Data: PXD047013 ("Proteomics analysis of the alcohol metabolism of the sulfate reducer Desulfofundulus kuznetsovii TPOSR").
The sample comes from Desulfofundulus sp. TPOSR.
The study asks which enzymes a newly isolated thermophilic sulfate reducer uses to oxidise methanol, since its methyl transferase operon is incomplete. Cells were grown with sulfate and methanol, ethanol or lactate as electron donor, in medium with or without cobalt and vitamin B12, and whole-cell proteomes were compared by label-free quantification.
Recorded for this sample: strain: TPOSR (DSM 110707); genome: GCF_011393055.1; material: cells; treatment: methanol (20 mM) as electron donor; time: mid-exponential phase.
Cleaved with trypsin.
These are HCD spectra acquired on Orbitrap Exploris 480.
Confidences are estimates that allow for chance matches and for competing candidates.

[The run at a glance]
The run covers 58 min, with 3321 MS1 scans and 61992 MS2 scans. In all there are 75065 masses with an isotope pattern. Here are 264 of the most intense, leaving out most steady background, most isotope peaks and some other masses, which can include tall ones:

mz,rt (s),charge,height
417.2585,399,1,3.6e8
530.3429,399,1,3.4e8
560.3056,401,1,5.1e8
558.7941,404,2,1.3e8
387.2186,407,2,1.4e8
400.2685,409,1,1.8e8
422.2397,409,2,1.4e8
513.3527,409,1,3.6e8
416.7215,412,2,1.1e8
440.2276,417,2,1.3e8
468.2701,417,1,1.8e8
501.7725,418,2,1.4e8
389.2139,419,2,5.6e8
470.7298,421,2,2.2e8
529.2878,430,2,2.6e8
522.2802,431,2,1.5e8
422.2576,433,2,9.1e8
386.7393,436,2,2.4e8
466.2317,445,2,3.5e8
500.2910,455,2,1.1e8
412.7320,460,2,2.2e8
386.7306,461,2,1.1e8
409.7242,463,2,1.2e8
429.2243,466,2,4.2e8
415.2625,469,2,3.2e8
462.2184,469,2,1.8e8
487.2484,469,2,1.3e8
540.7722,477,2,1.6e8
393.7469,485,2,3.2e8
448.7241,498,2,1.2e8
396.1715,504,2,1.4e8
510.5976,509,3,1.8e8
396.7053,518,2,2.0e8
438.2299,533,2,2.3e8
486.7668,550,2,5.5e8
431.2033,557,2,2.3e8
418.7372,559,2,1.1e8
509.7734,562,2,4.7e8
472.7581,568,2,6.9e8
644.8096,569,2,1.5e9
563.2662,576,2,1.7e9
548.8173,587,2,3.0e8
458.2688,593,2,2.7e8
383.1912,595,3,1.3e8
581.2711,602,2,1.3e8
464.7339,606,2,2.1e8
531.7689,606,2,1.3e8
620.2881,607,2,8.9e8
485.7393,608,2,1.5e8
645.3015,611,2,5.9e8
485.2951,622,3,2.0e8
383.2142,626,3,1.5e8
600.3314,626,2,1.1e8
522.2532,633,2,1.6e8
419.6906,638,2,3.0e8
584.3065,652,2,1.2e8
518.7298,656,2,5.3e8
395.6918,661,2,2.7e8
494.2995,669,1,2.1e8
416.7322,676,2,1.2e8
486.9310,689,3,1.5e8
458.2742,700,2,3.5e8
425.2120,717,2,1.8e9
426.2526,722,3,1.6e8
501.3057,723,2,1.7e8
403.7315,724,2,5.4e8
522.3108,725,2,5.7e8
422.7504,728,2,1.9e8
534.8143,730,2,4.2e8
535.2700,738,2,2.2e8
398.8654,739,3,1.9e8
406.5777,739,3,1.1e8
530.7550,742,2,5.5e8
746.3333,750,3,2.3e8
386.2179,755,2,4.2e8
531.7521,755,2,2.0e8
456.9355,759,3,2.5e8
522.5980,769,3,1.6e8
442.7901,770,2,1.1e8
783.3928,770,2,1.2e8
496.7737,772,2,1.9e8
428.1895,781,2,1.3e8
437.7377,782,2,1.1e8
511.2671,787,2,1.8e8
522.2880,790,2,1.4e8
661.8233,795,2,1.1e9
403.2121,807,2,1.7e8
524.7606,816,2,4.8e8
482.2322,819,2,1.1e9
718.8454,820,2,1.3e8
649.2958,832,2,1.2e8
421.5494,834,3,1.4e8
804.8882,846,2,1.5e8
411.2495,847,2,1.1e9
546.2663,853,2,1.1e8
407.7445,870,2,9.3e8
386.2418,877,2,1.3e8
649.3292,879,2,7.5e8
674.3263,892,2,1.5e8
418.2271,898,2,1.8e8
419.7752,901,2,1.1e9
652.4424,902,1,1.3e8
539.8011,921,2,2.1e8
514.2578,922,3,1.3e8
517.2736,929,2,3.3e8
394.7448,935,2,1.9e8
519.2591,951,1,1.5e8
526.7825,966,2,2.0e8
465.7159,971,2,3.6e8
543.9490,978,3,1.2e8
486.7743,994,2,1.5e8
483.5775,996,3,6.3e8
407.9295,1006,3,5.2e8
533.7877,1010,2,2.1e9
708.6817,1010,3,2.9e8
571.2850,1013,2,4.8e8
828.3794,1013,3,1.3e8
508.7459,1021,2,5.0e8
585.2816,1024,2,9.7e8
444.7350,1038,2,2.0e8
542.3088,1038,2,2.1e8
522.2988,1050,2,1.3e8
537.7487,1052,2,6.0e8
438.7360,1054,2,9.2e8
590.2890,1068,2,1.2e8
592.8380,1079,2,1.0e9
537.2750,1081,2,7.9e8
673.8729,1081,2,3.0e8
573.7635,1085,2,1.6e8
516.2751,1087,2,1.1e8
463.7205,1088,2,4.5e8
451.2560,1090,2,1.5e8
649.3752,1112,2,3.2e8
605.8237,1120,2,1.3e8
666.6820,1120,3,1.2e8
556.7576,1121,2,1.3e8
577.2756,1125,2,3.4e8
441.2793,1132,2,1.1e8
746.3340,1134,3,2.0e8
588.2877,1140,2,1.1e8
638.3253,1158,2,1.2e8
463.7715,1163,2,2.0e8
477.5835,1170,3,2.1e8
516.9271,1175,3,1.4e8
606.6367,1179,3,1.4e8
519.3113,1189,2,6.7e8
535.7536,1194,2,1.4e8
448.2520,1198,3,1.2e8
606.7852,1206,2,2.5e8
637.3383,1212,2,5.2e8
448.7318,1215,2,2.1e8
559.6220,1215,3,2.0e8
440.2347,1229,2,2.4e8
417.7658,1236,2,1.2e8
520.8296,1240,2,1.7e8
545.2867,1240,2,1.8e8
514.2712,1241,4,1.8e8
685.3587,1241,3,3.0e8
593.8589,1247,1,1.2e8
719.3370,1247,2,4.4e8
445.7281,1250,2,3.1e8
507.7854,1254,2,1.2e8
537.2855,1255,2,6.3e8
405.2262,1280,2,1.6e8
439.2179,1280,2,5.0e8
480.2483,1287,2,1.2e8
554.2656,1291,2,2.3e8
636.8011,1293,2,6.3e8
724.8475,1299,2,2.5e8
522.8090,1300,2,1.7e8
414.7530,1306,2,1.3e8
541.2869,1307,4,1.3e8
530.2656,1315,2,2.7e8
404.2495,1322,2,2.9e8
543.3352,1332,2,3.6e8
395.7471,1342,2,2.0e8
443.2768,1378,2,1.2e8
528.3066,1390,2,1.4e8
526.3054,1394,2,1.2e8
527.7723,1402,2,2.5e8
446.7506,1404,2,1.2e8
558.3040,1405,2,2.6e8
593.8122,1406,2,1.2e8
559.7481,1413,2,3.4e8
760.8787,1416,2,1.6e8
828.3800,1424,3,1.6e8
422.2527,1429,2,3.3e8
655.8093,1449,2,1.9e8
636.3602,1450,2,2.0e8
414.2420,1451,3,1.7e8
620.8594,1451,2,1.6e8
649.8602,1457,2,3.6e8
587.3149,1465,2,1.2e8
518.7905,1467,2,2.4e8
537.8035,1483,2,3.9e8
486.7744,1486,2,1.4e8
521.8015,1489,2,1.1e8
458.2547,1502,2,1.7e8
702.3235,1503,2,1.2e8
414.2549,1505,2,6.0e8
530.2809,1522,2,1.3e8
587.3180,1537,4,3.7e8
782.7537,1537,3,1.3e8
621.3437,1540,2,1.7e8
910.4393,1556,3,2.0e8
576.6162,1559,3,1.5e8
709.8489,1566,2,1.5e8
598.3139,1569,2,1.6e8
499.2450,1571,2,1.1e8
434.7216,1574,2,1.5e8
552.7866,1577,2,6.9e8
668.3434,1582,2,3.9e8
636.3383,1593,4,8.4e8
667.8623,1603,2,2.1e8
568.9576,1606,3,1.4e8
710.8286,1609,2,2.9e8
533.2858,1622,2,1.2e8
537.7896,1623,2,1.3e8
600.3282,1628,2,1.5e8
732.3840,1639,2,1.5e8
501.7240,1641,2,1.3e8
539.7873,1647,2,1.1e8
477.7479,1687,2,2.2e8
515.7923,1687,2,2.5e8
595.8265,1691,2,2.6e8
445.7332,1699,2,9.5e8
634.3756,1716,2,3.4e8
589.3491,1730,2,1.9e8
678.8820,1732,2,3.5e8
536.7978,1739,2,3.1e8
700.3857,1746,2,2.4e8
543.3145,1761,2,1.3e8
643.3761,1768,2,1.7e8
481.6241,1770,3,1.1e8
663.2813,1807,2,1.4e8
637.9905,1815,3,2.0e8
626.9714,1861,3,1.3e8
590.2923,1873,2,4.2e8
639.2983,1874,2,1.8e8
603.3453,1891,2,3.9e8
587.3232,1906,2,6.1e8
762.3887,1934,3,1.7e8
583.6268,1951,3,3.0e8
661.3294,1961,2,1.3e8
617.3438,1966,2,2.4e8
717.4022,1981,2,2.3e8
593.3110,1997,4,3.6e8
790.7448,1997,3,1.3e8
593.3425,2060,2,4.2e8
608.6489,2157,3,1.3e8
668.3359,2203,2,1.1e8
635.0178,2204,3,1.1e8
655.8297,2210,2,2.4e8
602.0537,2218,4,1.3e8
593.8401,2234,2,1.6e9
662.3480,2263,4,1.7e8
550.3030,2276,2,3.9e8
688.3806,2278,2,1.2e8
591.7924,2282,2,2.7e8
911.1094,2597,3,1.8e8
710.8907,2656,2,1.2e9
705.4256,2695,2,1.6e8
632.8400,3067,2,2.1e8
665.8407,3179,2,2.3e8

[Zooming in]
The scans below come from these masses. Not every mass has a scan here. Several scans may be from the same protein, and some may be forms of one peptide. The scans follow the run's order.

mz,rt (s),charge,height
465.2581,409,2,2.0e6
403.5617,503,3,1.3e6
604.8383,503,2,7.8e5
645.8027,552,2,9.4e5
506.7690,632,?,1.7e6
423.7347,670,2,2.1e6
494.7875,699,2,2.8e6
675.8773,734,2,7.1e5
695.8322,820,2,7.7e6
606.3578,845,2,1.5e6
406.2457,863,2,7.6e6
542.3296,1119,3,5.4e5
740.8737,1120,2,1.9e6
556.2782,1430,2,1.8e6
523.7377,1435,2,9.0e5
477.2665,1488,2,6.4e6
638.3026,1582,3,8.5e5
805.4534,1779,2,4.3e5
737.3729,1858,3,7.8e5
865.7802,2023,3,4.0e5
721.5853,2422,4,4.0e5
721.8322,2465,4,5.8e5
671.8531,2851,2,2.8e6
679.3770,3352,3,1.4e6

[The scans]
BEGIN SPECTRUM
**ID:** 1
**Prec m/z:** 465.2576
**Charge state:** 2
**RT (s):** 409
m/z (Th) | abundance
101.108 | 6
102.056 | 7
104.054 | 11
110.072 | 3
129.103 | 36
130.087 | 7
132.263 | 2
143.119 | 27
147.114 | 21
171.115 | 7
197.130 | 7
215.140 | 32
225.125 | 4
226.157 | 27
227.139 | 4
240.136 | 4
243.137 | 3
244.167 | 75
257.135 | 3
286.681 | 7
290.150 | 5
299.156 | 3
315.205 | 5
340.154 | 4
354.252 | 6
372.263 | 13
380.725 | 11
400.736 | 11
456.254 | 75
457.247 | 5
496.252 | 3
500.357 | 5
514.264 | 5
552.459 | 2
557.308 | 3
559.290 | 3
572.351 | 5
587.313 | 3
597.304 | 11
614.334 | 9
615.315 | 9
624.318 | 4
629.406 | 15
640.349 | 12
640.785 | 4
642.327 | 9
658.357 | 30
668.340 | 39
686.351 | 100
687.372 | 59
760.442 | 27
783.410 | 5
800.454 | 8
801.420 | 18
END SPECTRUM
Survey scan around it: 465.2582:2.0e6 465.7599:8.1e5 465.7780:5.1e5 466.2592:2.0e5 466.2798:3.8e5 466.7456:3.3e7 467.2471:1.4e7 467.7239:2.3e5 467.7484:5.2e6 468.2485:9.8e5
Hits:
#1 EIDRTAPK 0.99
Fragment assignments:
686.351	b6
244.167	y2
456.254	prec-H2O++
668.340	b6-H2O
129.103	y1-H2O
215.140	a2
658.357	a6
226.157	y2-H2O
147.114	y1
597.304	b5-H2O
400.736	y7++
615.315	b5
102.056	a1
130.087	y1-NH3
286.681	y5++
101.108	Imm-K
783.410	b7
514.264	b4
572.351	y5
315.205	y3
225.125	b2-H2O
227.139	y2-NH3
340.154	b3-H2O
243.137	b2
496.252	b4-H2O
299.156	b5-H2O++

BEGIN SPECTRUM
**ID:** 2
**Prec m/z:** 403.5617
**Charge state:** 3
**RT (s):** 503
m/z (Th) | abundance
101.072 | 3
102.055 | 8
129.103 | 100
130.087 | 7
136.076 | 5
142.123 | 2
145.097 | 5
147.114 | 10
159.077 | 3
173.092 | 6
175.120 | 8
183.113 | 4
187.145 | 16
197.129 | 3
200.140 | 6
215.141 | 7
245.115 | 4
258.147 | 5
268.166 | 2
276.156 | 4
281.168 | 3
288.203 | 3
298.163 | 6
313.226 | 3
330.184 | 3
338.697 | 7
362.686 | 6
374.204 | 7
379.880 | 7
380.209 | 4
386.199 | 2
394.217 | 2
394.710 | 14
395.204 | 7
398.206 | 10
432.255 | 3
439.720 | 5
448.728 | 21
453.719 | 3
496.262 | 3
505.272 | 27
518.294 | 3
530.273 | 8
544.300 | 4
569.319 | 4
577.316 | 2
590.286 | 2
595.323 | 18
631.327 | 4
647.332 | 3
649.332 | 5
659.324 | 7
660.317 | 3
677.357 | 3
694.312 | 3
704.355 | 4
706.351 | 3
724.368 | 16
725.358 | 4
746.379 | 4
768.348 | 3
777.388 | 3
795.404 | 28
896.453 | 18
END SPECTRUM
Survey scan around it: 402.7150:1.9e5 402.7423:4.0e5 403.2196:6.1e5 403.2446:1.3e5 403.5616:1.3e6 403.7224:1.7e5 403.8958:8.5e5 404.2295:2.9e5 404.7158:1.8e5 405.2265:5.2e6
Hits:
#1 AKLTAEYREK 0.99
Fragment assignments:
129.103	y1-H2O
795.404	y6
505.272	y8++
448.728	y7++
896.453	y7
595.323	y4
187.145	internal LT-CO
724.368	y5
147.114	y1
398.206	y6++
102.055	Imm-E
215.141	internal LT
130.087	y1-NH3
379.880	y9+++
173.092	internal TA
200.140	b2
362.686	y5++
298.163	y4++
136.076	Imm-Y
439.720	y7-H2O++
258.147	y2-H2O
145.097	internal TA-CO
380.209	b7-H2O++
569.319	y9++
276.156	y2
183.113	b2-NH3
496.262	y8-H2O++
432.255	y3
197.129	internal LT-H2O
313.226	b3
777.388	y6-H2O
706.351	y5-H2O
577.316	y4-H2O

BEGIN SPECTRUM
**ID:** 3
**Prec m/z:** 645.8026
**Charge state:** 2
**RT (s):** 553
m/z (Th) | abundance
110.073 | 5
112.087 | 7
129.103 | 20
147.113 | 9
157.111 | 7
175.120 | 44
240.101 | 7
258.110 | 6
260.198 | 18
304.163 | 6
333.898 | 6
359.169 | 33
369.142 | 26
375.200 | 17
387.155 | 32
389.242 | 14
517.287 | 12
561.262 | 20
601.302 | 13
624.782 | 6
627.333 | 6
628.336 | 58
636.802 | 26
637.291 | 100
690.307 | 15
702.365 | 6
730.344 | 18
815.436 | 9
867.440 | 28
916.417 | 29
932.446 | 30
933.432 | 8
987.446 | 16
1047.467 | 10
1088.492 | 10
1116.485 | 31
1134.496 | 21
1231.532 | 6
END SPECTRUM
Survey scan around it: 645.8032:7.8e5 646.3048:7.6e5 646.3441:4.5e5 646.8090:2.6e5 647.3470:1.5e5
Hits:
#1 RSDLEEGEAER 0.99
Fragment assignments:
637.291	prec-NH3++
175.120	y1
359.169	b3
387.155	internal EGEA
1116.485	b10
932.446	y8
916.417	b8
636.802	prec-H2O++
1134.496	y10
561.262	y5
730.344	b6
375.200	y3
987.446	b9
690.307	y6
601.302	b5
1088.492	a10
1047.467	y9
240.101	internal GEA-H2O
112.087	Imm-R-NH3
258.110	internal GEA
304.163	y2

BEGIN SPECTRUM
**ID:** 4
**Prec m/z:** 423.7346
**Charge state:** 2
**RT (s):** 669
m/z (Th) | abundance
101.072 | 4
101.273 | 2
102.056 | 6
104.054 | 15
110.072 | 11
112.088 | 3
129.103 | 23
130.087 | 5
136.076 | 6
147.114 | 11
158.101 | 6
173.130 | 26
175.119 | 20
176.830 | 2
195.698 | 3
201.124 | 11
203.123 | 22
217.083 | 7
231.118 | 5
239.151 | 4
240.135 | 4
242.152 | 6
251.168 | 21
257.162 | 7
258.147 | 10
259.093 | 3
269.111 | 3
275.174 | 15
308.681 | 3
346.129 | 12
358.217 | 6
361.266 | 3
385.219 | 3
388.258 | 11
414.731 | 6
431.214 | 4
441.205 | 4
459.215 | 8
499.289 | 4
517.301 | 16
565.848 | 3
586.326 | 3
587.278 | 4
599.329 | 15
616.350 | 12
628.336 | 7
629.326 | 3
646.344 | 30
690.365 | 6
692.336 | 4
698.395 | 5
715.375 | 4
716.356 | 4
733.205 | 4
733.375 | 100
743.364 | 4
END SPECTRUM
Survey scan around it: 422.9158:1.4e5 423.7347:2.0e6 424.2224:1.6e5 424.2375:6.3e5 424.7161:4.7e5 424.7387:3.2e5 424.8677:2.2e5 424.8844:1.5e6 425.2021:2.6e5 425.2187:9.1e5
Hits:
#1 LSEELQK 0.99
Fragment assignments:
733.375	y6
646.344	y5
173.130	a2
129.103	y1-H2O
517.301	y4
275.174	y2
346.129	internal SEE
388.258	y3
201.124	b2
147.114	y1
258.147	y2-NH3
459.215	b4
628.336	y5-H2O
257.162	y2-H2O
217.083	internal SE
102.056	Imm-E
242.152	internal LQ
414.731	prec-H2O++
130.087	y1-NH3
431.214	a4
716.356	y6-NH3
499.289	y4-H2O
101.072	Imm-Q
441.205	b4-H2O
259.093	internal EE

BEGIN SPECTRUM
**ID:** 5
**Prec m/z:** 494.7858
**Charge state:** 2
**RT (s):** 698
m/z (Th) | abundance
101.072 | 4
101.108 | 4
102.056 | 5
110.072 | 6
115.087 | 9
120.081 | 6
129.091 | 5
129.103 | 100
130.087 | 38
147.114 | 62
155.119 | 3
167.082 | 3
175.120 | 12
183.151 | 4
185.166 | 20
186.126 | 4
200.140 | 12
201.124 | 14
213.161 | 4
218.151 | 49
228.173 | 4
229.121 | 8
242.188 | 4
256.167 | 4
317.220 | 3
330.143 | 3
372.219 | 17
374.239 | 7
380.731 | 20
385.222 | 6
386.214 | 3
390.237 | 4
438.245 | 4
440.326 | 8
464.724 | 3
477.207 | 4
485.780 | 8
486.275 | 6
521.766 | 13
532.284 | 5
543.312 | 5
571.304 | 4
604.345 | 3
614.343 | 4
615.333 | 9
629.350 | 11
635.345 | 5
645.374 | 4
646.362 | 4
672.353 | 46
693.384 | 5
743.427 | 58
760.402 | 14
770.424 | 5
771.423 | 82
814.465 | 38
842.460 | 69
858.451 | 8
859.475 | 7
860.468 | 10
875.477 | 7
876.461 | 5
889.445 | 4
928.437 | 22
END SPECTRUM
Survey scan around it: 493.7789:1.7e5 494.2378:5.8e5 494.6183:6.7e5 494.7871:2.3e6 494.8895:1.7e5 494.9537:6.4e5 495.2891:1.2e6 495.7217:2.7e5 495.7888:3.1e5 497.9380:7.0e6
Hits:
#1 IDRVMGVAK 0.99
Fragment assignments:
129.103	y1-H2O
771.423	b7
842.460	b8
147.114	y1
743.427	y7-NH3
218.151	y2
672.353	b6
130.087	y1-NH3
814.465	a8
380.731	y7++
372.219	y7-NH3++
201.124	a2
200.140	y2-H2O
615.333	b5
229.121	b2
858.451	y8-NH3
485.780	prec-H2O++
374.239	y4
875.477	y8
385.222	b3
486.275	prec-NH3++
101.108	Imm-K
438.245	y8++
317.220	y3
386.214	b7++
Probably mixed in: VEDLATNAR, 2+, precursor 494.76. Ions: y1 175.120, y5 532.284, y6 645.374, y7 760.402, y8 889.445

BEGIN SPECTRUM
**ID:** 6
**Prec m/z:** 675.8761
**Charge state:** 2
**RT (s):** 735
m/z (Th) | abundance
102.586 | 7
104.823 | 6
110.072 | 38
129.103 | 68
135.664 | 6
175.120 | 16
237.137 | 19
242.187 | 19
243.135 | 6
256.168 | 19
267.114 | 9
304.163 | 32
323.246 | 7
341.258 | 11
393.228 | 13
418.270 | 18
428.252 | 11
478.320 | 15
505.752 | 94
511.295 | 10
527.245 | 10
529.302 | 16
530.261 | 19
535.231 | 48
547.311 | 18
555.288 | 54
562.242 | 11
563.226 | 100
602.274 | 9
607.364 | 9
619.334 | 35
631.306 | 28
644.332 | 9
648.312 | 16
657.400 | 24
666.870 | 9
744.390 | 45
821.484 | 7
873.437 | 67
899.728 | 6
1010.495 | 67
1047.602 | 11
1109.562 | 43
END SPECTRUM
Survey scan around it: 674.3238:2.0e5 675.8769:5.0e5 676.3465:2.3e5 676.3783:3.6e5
Hits:
#1 IKVHELTPEER 0.99
Fragment assignments:
505.752	y8++
873.437	y7
1010.495	y8
555.288	y9++
744.390	y6
1109.562	y9
110.072	Imm-H
619.334	y10++
304.163	y2
631.306	y5
237.137	internal VH
530.261	y4
242.187	b2
175.120	y1
478.320	b4
1047.602	b9
341.258	b3
666.870	prec-H2O++
607.364	b5
821.484	b7
323.246	b3-H2O
243.135	internal EL

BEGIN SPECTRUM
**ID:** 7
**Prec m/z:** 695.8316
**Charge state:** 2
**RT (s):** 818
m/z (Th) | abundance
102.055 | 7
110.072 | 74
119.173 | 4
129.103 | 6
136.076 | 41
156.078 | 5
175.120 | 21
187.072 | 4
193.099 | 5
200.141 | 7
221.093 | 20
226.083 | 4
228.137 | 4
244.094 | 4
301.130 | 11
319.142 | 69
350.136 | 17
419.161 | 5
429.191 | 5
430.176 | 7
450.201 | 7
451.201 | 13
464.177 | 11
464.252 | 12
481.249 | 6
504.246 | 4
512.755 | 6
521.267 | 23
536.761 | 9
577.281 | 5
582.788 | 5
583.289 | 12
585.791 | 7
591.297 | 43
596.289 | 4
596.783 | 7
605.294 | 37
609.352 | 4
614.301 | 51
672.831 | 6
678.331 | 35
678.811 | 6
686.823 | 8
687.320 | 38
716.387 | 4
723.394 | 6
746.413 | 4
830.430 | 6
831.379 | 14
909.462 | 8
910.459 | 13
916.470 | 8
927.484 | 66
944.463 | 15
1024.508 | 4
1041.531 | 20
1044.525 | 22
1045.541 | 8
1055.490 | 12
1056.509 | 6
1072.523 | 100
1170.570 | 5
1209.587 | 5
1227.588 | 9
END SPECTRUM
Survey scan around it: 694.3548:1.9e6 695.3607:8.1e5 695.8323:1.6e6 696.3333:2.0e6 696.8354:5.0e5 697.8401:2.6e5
Hits:
#1 YGENPNRLQHY 0.99
Fragment assignments:
1072.523	b9
110.072	Imm-H
319.142	y2
927.484	y7
614.301	y10++
136.076	Imm-Y
687.320	prec-NH3++
605.294	b10++
521.267	y8++
1044.525	a9
1041.531	y8
221.093	b2
350.136	b3
944.463	b8
831.379	b7
910.459	y7-NH3
1055.490	b9-NH3
464.177	b4
301.130	y2-H2O
1227.588	y10
536.761	b9++
686.823	prec-H2O++
916.470	a8
596.783	b10-NH3++
102.055	Imm-E
430.176	y3-NH3
585.791	y9++
830.430	y6
512.755	y8-NH3++
1170.570	y9
577.281	y9-NH3++
193.099	a2
429.191	y3-H2O
1209.587	b10
226.083	internal EN-H2O
609.352	internal PNRLQ
596.289	b10-H2O++
187.072	internal GE
1024.508	y8-NH3
716.387	y5
244.094	internal EN
746.413	internal PNRLQH

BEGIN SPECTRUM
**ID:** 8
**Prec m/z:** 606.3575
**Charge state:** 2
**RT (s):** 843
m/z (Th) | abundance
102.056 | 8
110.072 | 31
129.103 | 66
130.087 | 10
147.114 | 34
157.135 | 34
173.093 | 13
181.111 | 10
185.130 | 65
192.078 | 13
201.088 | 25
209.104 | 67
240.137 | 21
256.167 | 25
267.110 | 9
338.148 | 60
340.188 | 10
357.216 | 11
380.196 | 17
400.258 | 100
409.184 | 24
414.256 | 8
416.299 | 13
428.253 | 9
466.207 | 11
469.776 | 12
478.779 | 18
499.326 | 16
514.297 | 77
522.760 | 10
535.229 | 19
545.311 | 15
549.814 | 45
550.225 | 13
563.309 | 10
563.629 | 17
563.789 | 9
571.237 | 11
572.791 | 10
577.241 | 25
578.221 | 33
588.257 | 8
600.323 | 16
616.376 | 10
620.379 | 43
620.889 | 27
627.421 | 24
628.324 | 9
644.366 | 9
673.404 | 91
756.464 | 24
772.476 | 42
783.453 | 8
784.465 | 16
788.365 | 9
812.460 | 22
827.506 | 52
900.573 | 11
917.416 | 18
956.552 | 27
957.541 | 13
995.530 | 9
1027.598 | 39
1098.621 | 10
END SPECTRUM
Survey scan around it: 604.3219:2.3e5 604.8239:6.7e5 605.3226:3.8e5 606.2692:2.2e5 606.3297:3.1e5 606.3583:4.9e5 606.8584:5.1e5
Hits:
#1 LAAEAEKVPGVK 0.99
Fragment assignments:
400.258	y4
514.297	y10++
129.103	y1-H2O
185.130	b2
827.506	y8
549.814	y11++
1027.598	y10
157.135	a2
147.114	y1
956.552	y9
256.167	b3
201.088	internal AE
756.464	y7
627.421	y6
812.460	b8
478.779	y9++
784.465	a8
499.326	y5
173.093	internal AE-CO
469.776	y9-H2O++
357.216	internal EKV
1098.621	y11
130.087	y1-NH3
428.253	internal AEKV
414.256	y8++
102.056	Imm-E

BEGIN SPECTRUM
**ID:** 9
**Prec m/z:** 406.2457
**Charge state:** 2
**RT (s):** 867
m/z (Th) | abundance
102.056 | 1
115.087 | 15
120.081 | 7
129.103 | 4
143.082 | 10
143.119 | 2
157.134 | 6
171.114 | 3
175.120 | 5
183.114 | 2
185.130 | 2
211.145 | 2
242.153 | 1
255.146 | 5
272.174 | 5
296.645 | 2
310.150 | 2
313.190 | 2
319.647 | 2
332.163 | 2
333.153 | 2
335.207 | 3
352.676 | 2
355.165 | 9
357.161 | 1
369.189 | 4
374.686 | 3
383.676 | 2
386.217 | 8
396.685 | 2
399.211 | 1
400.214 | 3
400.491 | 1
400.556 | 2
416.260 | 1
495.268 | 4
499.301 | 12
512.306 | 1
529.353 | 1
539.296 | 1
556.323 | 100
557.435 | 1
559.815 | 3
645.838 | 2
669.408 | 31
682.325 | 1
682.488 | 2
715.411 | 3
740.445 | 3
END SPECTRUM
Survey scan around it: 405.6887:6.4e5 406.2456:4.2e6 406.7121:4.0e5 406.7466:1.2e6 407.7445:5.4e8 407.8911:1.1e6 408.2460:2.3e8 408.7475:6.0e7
Hits:
#1 AAIGINPR 0.99
Fragment assignments:
556.323	y5
669.408	y6
115.087	a2
499.301	y4
143.082	b2
386.217	y3
157.134	internal AI-CO
272.174	y2
175.120	y1
255.146	y2-NH3
369.189	y3-NH3
171.114	internal IG
335.207	y6++
740.445	y7
313.190	b4
185.130	internal AI
143.119	internal IG-CO
539.296	y5-NH3
242.153	internal AIG

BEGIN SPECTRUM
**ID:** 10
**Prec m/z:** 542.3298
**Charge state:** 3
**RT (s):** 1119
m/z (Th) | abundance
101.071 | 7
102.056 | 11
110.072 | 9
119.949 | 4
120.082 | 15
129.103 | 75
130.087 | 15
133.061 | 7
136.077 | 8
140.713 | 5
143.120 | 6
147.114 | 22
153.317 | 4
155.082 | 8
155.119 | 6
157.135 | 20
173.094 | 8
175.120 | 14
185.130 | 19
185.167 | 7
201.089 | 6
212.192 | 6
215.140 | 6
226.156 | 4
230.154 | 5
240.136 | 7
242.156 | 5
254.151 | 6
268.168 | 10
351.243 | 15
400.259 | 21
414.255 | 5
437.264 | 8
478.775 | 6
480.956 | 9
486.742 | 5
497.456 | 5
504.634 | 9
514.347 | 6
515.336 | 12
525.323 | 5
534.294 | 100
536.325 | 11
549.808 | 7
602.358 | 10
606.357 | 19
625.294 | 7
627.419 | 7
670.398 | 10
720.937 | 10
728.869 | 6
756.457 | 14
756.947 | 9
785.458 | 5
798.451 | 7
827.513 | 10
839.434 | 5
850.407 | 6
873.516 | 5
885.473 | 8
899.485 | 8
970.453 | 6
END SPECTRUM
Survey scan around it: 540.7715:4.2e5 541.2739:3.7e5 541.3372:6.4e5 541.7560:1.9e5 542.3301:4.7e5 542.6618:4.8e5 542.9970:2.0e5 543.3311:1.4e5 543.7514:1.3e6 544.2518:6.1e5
Compared with scan 8, this peptide measures about 413.27 Da heavier. Shared peaks include that scan's y1, y4, y6, y7, y8, y8++, y9++ and y11++. Moved by the same mass, divided by the ion's charge: that scan's y10++ to 720.937 (y14++ here).
Hits:
#1 LATKLAAEAEKVPGVK 0.99
Fragment assignments:
129.103	y1-H2O
147.114	y1
400.259	y4
157.135	a2
185.130	b2
606.357	y12++
130.087	y1-NH3
756.457	y7
102.056	Imm-E
536.325	prec-H2O+++
670.398	y13++
720.937	y14++
268.168	b3-H2O
827.513	y8
480.956	y14+++
504.634	y15+++
549.808	y11++
627.419	y6
478.775	y9++
254.151	internal VPG
414.255	y8++

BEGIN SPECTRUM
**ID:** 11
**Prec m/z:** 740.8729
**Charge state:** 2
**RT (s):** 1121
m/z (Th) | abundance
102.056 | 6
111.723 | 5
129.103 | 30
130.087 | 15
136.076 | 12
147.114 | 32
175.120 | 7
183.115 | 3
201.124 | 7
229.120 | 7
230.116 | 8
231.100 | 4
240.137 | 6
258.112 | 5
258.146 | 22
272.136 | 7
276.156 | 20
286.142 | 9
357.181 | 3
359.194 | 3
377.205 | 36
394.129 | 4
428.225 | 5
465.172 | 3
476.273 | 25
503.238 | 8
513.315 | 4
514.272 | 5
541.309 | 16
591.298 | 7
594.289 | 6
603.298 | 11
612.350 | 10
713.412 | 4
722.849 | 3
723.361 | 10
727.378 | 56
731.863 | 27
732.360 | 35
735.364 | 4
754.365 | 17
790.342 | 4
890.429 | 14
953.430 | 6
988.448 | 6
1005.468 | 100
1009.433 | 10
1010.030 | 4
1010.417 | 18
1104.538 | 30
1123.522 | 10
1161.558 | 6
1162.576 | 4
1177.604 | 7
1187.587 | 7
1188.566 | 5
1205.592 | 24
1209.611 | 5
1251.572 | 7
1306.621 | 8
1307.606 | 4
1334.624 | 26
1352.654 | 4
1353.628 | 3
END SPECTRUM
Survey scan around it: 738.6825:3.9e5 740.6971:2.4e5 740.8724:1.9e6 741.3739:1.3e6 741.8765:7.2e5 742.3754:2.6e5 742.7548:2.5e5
Hits:
#1 RDGVIADYDVTEK 0.99
Fragment assignments:
1005.468	b9
727.378	b7
377.205	y3
732.360	prec-NH3++
147.114	y1
1104.538	b10
129.103	y1-H2O
731.863	prec-H2O++
1334.624	b12
476.273	y4
1205.592	b11
258.146	y2-H2O
276.156	y2
754.365	y6
541.309	b5
130.087	y1-NH3
136.076	Imm-Y
603.298	b11++
612.350	b6
1306.621	y12-H2O
503.238	b9++
272.136	b2
1187.587	b11-H2O
591.298	y5
201.124	internal VT
988.448	b9-NH3
102.056	Imm-E
594.289	b11-H2O++
428.225	b4
1188.566	b11-NH3
1209.611	y11
1307.606	y12-NH3
394.129	internal DYD
231.100	internal TE
513.315	a5
183.115	internal VT-H2O
359.194	y3-H2O

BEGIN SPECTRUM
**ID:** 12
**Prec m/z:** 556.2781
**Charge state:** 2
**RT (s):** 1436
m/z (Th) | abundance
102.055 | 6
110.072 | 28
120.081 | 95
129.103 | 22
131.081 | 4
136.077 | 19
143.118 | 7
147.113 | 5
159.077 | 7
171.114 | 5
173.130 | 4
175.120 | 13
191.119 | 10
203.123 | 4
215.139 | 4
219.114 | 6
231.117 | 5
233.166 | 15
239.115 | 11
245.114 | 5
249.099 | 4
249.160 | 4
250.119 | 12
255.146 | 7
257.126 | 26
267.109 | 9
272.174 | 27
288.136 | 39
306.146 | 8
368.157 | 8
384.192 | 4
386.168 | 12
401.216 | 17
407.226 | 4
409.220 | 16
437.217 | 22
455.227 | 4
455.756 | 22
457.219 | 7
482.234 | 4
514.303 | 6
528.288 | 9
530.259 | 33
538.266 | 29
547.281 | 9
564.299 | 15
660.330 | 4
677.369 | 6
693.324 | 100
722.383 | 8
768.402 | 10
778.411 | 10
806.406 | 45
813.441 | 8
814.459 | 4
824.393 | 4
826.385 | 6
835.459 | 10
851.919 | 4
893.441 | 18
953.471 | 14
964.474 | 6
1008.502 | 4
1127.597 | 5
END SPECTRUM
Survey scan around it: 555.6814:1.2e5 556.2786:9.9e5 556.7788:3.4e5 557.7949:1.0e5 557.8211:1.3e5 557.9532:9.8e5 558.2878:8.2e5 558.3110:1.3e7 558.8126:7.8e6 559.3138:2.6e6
Hits:
#1 GTFLYEEPR 0.99
Fragment assignments:
693.324	y5
120.081	Imm-F
806.406	y6
288.136	b3-H2O
530.259	y4
272.174	y2
136.077	Imm-Y
401.216	y3
953.471	y7
175.120	y1
306.146	b3
255.146	y2-NH3
159.077	b2
102.055	Imm-E
384.192	y3-NH3
131.081	a2

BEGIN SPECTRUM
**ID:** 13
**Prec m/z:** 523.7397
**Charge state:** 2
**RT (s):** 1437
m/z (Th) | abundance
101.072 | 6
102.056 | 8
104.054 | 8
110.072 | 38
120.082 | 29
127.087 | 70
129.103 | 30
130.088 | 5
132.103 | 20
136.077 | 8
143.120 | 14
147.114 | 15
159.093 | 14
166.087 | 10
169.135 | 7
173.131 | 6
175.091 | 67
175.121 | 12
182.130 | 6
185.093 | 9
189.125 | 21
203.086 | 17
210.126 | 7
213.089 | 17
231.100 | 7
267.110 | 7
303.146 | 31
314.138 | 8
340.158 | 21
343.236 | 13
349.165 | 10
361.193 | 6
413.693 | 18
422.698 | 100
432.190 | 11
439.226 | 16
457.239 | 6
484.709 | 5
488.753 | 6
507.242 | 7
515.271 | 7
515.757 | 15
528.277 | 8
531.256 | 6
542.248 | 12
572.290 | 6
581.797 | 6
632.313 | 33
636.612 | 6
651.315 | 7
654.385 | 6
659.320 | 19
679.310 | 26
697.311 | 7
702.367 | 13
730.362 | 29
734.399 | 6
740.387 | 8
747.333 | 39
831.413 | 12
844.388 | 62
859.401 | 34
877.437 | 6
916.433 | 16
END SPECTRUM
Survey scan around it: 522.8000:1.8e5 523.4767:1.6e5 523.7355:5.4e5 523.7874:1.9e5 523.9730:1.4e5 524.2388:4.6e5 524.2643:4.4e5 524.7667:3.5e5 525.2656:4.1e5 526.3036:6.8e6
Hits:
#1 AMPDTVEHF 0.99
Fragment assignments:
422.698	y7++
175.091	a2
844.388	y7
747.333	y6
110.072	Imm-H
632.313	y5
303.146	y2
120.082	Imm-F
679.310	internal PDTVEH
413.693	y7-H2O++
213.089	internal PD
203.086	b2
542.248	internal PDTVE
432.190	y3
166.087	y1
185.093	internal PD-CO
102.056	Imm-E
314.138	internal PDT
104.054	Imm-M
267.110	internal EH
531.256	y4

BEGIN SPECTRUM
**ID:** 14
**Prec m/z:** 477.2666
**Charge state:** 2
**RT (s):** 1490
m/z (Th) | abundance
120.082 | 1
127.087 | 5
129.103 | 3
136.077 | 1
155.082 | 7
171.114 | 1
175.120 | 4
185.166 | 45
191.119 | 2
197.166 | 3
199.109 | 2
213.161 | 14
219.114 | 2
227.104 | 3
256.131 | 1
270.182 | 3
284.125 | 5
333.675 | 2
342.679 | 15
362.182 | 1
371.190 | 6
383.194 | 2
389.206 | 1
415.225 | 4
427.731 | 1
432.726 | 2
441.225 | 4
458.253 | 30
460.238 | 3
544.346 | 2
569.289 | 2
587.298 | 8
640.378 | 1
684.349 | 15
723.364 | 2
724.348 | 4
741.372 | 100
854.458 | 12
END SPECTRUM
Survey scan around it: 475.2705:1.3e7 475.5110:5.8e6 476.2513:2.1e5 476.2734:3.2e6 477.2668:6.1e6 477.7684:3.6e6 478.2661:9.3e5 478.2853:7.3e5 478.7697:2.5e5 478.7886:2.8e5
Hits:
#1 VLGPEPWR 0.99
Fragment assignments:
741.372	y6
185.166	a2
458.253	y3
342.679	y5++
684.349	y5
213.161	b2
854.458	y7
587.298	y4
155.082	internal GP
371.190	y6++
284.125	internal GPE
127.087	internal GP-CO
175.120	y1
441.225	y3-NH3
724.348	y6-NH3
227.104	internal PE
270.182	b3
199.109	internal PE-CO
569.289	y4-H2O
333.675	y5-H2O++
723.364	y6-H2O
427.731	y7++
362.182	y6-H2O++
171.114	internal LG

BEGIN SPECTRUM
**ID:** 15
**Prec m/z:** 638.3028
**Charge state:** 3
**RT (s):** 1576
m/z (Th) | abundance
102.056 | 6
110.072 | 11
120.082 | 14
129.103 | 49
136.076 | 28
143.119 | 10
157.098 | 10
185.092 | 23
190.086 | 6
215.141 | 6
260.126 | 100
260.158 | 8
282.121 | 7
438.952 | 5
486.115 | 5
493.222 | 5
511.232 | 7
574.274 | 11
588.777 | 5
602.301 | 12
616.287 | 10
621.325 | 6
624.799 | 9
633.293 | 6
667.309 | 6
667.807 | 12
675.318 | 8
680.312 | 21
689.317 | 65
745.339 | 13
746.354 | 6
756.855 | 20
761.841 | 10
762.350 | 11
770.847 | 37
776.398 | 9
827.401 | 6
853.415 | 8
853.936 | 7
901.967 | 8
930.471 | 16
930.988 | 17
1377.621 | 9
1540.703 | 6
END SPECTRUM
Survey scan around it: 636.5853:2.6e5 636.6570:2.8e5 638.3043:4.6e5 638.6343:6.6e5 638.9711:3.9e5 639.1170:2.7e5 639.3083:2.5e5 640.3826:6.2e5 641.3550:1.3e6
Hits:
#1 SGHGTAPHPTGFTEYLPSG 0.90
Fragment assignments:
260.126	y3
689.317	b14++
770.847	b15++
136.076	Imm-Y
185.092	internal PS
680.312	b14-H2O++
120.082	Imm-F
745.339	b8
110.072	Imm-H
762.350	b15-H2O++ iso1
574.274	b12++
761.841	b15-H2O++
157.098	internal PS-CO
624.799	b13++
1377.621	b14
282.121	b3
511.232	b6
1540.703	b15
633.293	internal PTGFTE
827.401	b16++
102.056	Imm-E
493.222	b6-H2O

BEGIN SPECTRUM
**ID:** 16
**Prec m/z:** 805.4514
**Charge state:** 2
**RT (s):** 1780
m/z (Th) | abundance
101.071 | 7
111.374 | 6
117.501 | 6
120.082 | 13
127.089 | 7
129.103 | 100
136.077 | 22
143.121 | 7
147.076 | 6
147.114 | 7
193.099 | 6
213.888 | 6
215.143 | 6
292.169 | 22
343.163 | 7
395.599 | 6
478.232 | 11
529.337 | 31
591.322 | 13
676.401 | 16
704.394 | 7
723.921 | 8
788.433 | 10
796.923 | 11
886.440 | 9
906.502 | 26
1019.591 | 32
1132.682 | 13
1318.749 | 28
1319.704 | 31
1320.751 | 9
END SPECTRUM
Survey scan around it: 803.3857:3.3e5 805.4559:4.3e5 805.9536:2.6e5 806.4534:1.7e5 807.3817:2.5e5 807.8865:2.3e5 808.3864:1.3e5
Hits:
#1 YKGEILTEFPATLK 0.99
Fragment assignments:
129.103	y1-H2O
1019.591	y9
529.337	y5
1318.749	y12
906.502	y8
292.169	b2
136.077	Imm-Y
676.401	y6
1132.682	y10
120.082	Imm-F
591.322	b5
796.923	prec-NH3++
478.232	b4
788.433	b7-NH3
723.921	y13++
704.394	b6
147.114	y1
215.143	internal LT

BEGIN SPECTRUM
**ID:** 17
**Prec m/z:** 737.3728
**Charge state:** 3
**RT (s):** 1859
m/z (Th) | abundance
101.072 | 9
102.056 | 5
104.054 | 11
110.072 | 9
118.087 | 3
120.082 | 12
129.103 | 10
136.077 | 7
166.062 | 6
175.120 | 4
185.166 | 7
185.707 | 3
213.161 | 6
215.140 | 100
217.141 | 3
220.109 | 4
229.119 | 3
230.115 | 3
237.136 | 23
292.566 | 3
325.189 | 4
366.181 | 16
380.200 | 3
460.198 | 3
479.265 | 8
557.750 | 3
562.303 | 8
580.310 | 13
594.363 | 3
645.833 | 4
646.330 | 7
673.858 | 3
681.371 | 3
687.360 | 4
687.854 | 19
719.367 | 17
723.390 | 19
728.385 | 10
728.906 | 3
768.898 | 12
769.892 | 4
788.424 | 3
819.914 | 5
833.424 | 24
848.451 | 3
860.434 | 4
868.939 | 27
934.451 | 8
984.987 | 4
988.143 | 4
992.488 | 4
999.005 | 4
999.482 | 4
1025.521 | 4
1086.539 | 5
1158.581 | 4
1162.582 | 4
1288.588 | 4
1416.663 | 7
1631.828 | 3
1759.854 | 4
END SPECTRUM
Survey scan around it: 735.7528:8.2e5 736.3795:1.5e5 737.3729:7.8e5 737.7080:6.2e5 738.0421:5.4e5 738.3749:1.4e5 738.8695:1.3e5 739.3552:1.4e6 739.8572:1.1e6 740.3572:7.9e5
Hits:
#1 VHELTPEERQAFVEAMQPV 0.99
Fragment assignments:
215.140	y2
868.939	b15++
833.424	b14++
237.136	b2
719.367	b12++
366.181	b3
580.310	b5
120.082	Imm-F
768.898	b13++
104.054	Imm-M
101.072	Imm-Q
110.072	Imm-H
562.303	b5-H2O
934.451	b16++
479.265	b4
102.056	Imm-E
325.189	y3-H2O
860.434	b15-NH3++
645.833	b11++
229.119	internal VE
118.087	y1

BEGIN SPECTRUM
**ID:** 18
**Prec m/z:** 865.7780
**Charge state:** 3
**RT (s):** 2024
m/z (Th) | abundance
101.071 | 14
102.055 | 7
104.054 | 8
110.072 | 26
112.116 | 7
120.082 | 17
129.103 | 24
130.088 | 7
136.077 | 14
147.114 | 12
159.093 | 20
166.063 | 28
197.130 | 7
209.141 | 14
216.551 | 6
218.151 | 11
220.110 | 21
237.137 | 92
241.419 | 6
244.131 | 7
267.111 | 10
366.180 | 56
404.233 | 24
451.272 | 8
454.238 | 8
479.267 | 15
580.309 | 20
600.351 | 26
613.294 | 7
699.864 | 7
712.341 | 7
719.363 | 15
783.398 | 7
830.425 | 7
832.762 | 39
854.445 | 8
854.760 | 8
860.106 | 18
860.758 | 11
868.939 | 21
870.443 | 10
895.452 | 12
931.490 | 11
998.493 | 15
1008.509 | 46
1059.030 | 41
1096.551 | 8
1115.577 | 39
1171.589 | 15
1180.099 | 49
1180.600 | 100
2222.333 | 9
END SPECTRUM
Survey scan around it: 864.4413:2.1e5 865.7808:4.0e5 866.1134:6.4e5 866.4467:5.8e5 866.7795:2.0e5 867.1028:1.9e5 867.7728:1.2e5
Relative to scan 17, this peptide measures about 385.22 Da heavier. Recurring here: scan 17's b2, b3, b4, b5, b12++ and b15++. Shifted by that mass: that scan's y2 to 600.351 (y5 here).
Hits:
#1 VHELTPEERQAFVEAMQPVWAK 0.99
Fragment assignments:
1180.600	b20-H2O++
237.137	b2
366.180	b3
1180.099	y20++
1008.509	y17++
1059.030	y18++
1115.577	y19++
110.072	Imm-H
600.351	y5
129.103	y1-H2O
404.233	y3
868.939	b15++
159.093	Imm-W
580.309	b5
860.106	prec-NH3+++
120.082	Imm-F
479.267	b4
719.363	b12++
998.493	b17++
1171.589	y20-NH3++
101.071	Imm-Q
209.141	a2
895.452	y15++
147.114	y1
218.151	y2
267.111	internal HE
1096.551	b19++
451.272	a4
104.054	Imm-M
197.130	internal PV
130.088	y1-NH3
102.055	Imm-E

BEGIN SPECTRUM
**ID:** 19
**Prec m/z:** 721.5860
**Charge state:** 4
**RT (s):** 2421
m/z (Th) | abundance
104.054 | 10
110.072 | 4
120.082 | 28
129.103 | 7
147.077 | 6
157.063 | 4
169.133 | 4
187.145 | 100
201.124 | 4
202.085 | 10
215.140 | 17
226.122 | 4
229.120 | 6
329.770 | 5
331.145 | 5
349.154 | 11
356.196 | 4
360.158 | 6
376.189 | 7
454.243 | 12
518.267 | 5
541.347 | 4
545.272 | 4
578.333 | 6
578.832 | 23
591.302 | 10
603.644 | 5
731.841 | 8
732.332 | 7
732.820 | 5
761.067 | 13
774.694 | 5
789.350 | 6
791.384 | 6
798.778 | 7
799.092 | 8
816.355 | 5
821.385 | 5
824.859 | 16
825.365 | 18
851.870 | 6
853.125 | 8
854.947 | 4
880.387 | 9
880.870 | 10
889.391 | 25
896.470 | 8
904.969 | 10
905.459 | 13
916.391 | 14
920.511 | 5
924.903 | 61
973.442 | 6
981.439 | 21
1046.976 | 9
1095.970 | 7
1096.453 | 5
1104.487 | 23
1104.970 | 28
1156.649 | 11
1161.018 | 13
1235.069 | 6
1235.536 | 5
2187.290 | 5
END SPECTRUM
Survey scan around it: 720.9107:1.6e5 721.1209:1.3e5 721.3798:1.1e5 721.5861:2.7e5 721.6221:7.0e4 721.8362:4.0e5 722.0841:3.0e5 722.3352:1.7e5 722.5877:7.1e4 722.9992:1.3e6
Hits:
#1 TINSFLDMLAEADDREQNGGDHHGLQ 0.90
Fragment assignments:
187.145	a2
924.903	y17++
120.082	Imm-F
889.391	y16++
1104.487	y20++
981.439	y18++
825.365	y15++ iso1
215.140	b2
824.859	y15++
916.391	y9-H2O
1161.018	y21++
454.243	y4
349.154	internal NSF
202.085	internal NS
880.870	y16-NH3++
104.054	Imm-M
591.302	y5
1046.976	y19++
880.387	y16-H2O++
1095.970	y20-NH3++
376.189	internal FLD
229.120	internal LD
789.350	y14++
791.384	b7
360.158	internal LDM
147.077	y1
816.355	y15-NH3++
201.124	internal LD-CO
110.072	Imm-H
545.272	b5-H2O

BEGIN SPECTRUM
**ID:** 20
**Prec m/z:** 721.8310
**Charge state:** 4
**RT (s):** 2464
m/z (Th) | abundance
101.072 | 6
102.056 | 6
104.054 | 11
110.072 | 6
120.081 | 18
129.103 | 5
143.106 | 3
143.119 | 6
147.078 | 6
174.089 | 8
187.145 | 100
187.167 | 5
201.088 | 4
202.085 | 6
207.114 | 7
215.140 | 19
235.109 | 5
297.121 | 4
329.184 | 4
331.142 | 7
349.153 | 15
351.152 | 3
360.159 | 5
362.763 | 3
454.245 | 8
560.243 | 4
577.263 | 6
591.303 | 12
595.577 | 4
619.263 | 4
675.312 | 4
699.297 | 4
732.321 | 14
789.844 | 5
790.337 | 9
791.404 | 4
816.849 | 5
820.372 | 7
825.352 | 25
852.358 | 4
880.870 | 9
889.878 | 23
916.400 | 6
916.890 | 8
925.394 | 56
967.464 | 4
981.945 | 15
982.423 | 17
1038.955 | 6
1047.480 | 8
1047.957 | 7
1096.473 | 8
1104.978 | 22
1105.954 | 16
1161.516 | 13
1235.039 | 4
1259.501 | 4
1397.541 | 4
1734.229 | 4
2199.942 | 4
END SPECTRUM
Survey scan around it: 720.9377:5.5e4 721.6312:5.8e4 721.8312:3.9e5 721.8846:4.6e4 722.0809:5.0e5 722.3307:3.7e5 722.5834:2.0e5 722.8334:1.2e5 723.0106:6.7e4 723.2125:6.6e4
Relative to scan 19, this peptide measures about 0.98 Da heavier. The peaks in common include scan 19's b2, y1, y4 and y5. Shifted by that mass, divided by the ion's charge: scan 19's y14++ to 789.844, y15++ to 825.352, y16++ to 889.878, y17++ to 925.394, y18++ to 981.945.
Hits:
#1 TINSFLDMLAEADDREQN(deam)GGDHHGLQ 0.90
#2 TINSFLDMLAEADDREQ(deam)NGGDHHGLQ 0.05
Fragment assignments for the leading candidate:
187.145	a2
925.394	y17++
825.352	y15++
889.878	y16++
1104.978	y20++
215.140	b2
120.081	Imm-F
981.945	y18++
349.153	internal NSF
732.321	y13++
1161.516	y21++
591.303	y5
104.054	Imm-M
880.870	y16-H2O++
1096.473	y20-NH3++
454.245	y4
174.089	internal NS-CO
916.890	y17-NH3++
820.372	y8
331.142	internal NSF-H2O
207.114	internal SF-CO
916.400	y17-H2O++
202.085	internal NS
1038.955	y19-NH3++
101.072	Imm-Q
102.056	Imm-E
110.072	Imm-H
147.078	y1
816.849	y15-NH3++
789.844	y14++
235.109	internal SF
360.159	internal LDM
1235.039	y22++
329.184	b3
791.404	b7
201.088	internal AE

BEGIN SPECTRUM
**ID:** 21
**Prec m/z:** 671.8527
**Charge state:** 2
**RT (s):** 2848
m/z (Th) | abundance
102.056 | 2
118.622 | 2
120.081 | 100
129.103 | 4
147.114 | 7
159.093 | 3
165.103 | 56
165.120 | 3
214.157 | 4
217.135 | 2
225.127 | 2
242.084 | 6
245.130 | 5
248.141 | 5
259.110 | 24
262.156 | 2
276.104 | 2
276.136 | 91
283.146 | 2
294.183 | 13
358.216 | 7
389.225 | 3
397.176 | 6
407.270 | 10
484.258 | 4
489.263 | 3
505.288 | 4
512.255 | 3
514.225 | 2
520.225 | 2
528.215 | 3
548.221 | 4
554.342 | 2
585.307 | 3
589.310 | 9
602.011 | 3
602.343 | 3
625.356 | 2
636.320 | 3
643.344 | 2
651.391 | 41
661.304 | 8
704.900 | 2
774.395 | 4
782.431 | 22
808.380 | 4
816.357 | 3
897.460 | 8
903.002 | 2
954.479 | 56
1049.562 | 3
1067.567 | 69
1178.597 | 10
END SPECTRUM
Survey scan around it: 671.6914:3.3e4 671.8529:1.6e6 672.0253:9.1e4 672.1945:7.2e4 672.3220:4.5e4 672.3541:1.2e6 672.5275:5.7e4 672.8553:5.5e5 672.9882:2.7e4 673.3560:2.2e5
Hits:
#1 FQIGDMPFLFK 0.99
Fragment assignments:
120.081	Imm-F
276.136	b2
1067.567	y9
954.479	y8
651.391	y5
259.110	b2-NH3
782.431	y6
294.183	y2
1178.597	y10-NH3
407.270	y3
589.310	y10-H2O++
897.460	y7
147.114	y1
358.216	internal PFL
245.130	internal PF
248.141	a2
129.103	y1-H2O
505.288	internal PFLF
389.225	b3
1049.562	y9-H2O
217.135	internal PF-CO
554.342	y4

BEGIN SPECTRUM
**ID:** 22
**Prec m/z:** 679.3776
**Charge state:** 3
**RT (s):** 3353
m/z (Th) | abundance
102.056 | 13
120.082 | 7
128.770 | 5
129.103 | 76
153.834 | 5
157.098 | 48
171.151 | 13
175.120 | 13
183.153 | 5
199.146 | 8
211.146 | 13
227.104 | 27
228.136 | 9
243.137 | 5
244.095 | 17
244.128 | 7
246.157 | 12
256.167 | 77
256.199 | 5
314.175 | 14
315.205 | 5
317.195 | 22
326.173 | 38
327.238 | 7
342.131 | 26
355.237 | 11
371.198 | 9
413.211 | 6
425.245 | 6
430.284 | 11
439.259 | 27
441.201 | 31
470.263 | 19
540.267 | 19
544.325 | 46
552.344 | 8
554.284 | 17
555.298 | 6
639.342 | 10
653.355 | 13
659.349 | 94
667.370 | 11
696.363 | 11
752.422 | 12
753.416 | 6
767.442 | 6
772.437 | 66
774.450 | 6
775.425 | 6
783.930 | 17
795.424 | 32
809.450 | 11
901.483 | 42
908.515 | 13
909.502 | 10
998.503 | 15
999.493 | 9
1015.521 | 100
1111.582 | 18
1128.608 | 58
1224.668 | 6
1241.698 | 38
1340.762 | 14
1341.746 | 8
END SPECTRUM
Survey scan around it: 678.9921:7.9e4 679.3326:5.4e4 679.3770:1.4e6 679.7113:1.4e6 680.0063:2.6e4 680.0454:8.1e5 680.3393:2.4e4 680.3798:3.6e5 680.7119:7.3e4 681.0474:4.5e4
Hits:
#1 GVVVDPEVLLNELDNLAAR 0.99
Fragment assignments:
1015.521	y9
659.349	y6
256.167	b3
129.103	a2
772.437	y7
1128.608	y10
157.098	b2
544.325	y5
901.483	y8
1241.698	y11
326.173	internal PEV
795.424	b8
441.201	internal VDPE
227.104	internal PE
439.259	internal PEVL
342.131	internal DPE
317.195	y3
470.263	b5
1111.582	y10-NH3
783.930	y14++
244.095	internal NE
998.503	y9-NH3
314.175	internal VVD
1340.762	y12
175.120	y1
908.515	b9
171.151	internal VV-CO
102.056	Imm-E
246.157	y2
430.284	y4
355.237	b4
696.363	b7
228.136	internal LN
552.344	internal PEVLL
199.146	internal VV
1224.668	y11-NH3
775.425	y14-NH3++
243.137	internal EL

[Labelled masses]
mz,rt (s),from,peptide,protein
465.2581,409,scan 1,EIDRTAPK,HepT-like domain-containing protein (A0A1M6HQP1)
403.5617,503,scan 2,AKLTAEYREK,Propionyl-CoA carboxylase beta chain (A0A1M6BJH0)
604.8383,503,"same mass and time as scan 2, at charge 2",AKLTAEYREK,Propionyl-CoA carboxylase beta chain (A0A1M6BJH0)
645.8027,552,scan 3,RSDLEEGEAER,DUF234 domain-containing protein (A0A1M6ART3)
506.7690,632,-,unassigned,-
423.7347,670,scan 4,LSEELQK,HepT-like domain-containing protein (A0A1M6HQP1)
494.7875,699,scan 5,IDRVMGVAK,purA
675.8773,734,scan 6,IKVHELTPEER,C4-dicarboxylate-binding protein DctP (A0A1M6G534)
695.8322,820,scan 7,YGENPNRLQHY,glyQ
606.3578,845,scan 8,LAAEAEKVPGVK,"Sporulation lipoprotein, YhcN/YlaJ family (A0A1M6A7M8)"
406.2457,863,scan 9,AAIGINPR,glyQ
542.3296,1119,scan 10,LATKLAAEAEKVPGVK,"Sporulation lipoprotein, YhcN/YlaJ family (A0A1M6A7M8)"
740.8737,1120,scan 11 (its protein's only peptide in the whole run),RDGVIADYDVTEK,mreB (rests on one peptide)
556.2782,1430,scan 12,GTFLYEEPR,DUF234 domain-containing protein (A0A1M6ART3)
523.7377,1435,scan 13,AMPDTVEHF,HepT-like domain-containing protein (A0A1M6HQP1)
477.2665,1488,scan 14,VLGPEPWR,glyQ
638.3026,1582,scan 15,SGHGTAPHPTGFTEYLPSG,Type 1 glutamine amidotransferase (A0A6N7ITX9)
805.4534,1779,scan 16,YKGEILTEFPATLK,purA
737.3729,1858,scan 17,VHELTPEERQAFVEAMQPV,C4-dicarboxylate-binding protein DctP (A0A1M6G534)
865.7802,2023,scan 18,VHELTPEERQAFVEAMQPVWAK,C4-dicarboxylate-binding protein DctP (A0A1M6G534)
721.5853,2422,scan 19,TINSFLDMLAEADDREQNGGDHHGLQ,HepT-like domain-containing protein (A0A1M6HQP1)
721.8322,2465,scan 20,TINSFLDMLAEADDREQN(deam)GGDHHGLQ (site uncertain),HepT-like domain-containing protein (A0A1M6HQP1)
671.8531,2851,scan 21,FQIGDMPFLFK,C4-dicarboxylate-binding protein DctP (A0A1M6G534)
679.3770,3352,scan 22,GVVVDPEVLLNELDNLAAR,purA

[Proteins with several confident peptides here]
- Scans 1, 4, 13, 19 and 20: 4 peptides of HepT-like domain-containing protein (SAMN02745219_02083, A0A1M6HQP1, Desulfofundulus thermosubterraneus). These scans cover residues 23-29, 69-76, 137-145 and 148-173 of its 173 residues.
- Scans 3 and 12: 2 peptides of DUF234 domain-containing protein (SAMN02745219_00243, A0A1M6ART3, Desulfofundulus thermosubterraneus). These scans cover residues 224-232 and 324-334 of its 473 residues.
- Scans 5, 16 and 22: 3 peptides of Adenylosuccinate synthetase (purA, A0A1M6D4E7, Desulfofundulus thermosubterraneus). These scans cover residues 71-89, 258-266 and 348-361 of its 427 residues.
- Scans 6, 17, 18 and 21: 4 peptides of C4-dicarboxylate-binding protein DctP (SAMN02745219_01625, A0A1M6G534, Desulfofundulus thermosubterraneus). These scans cover residues 114-124 and 299-322 of its 340 residues.
- Scans 7, 9 and 14: 3 peptides of Glycine--tRNA ligase alpha subunit (glyQ, A0A1M6A5V3, Desulfofundulus thermosubterraneus). These scans cover residues 42-49, 64-74 and 97-104 of its 289 residues.
- Scans 8 and 10: 2 peptides of Sporulation lipoprotein, YhcN/YlaJ family (SAMN02745219_00044, A0A1M6A7M8, Desulfofundulus thermosubterraneus). These scans cover residues 62-77 of its 168 residues.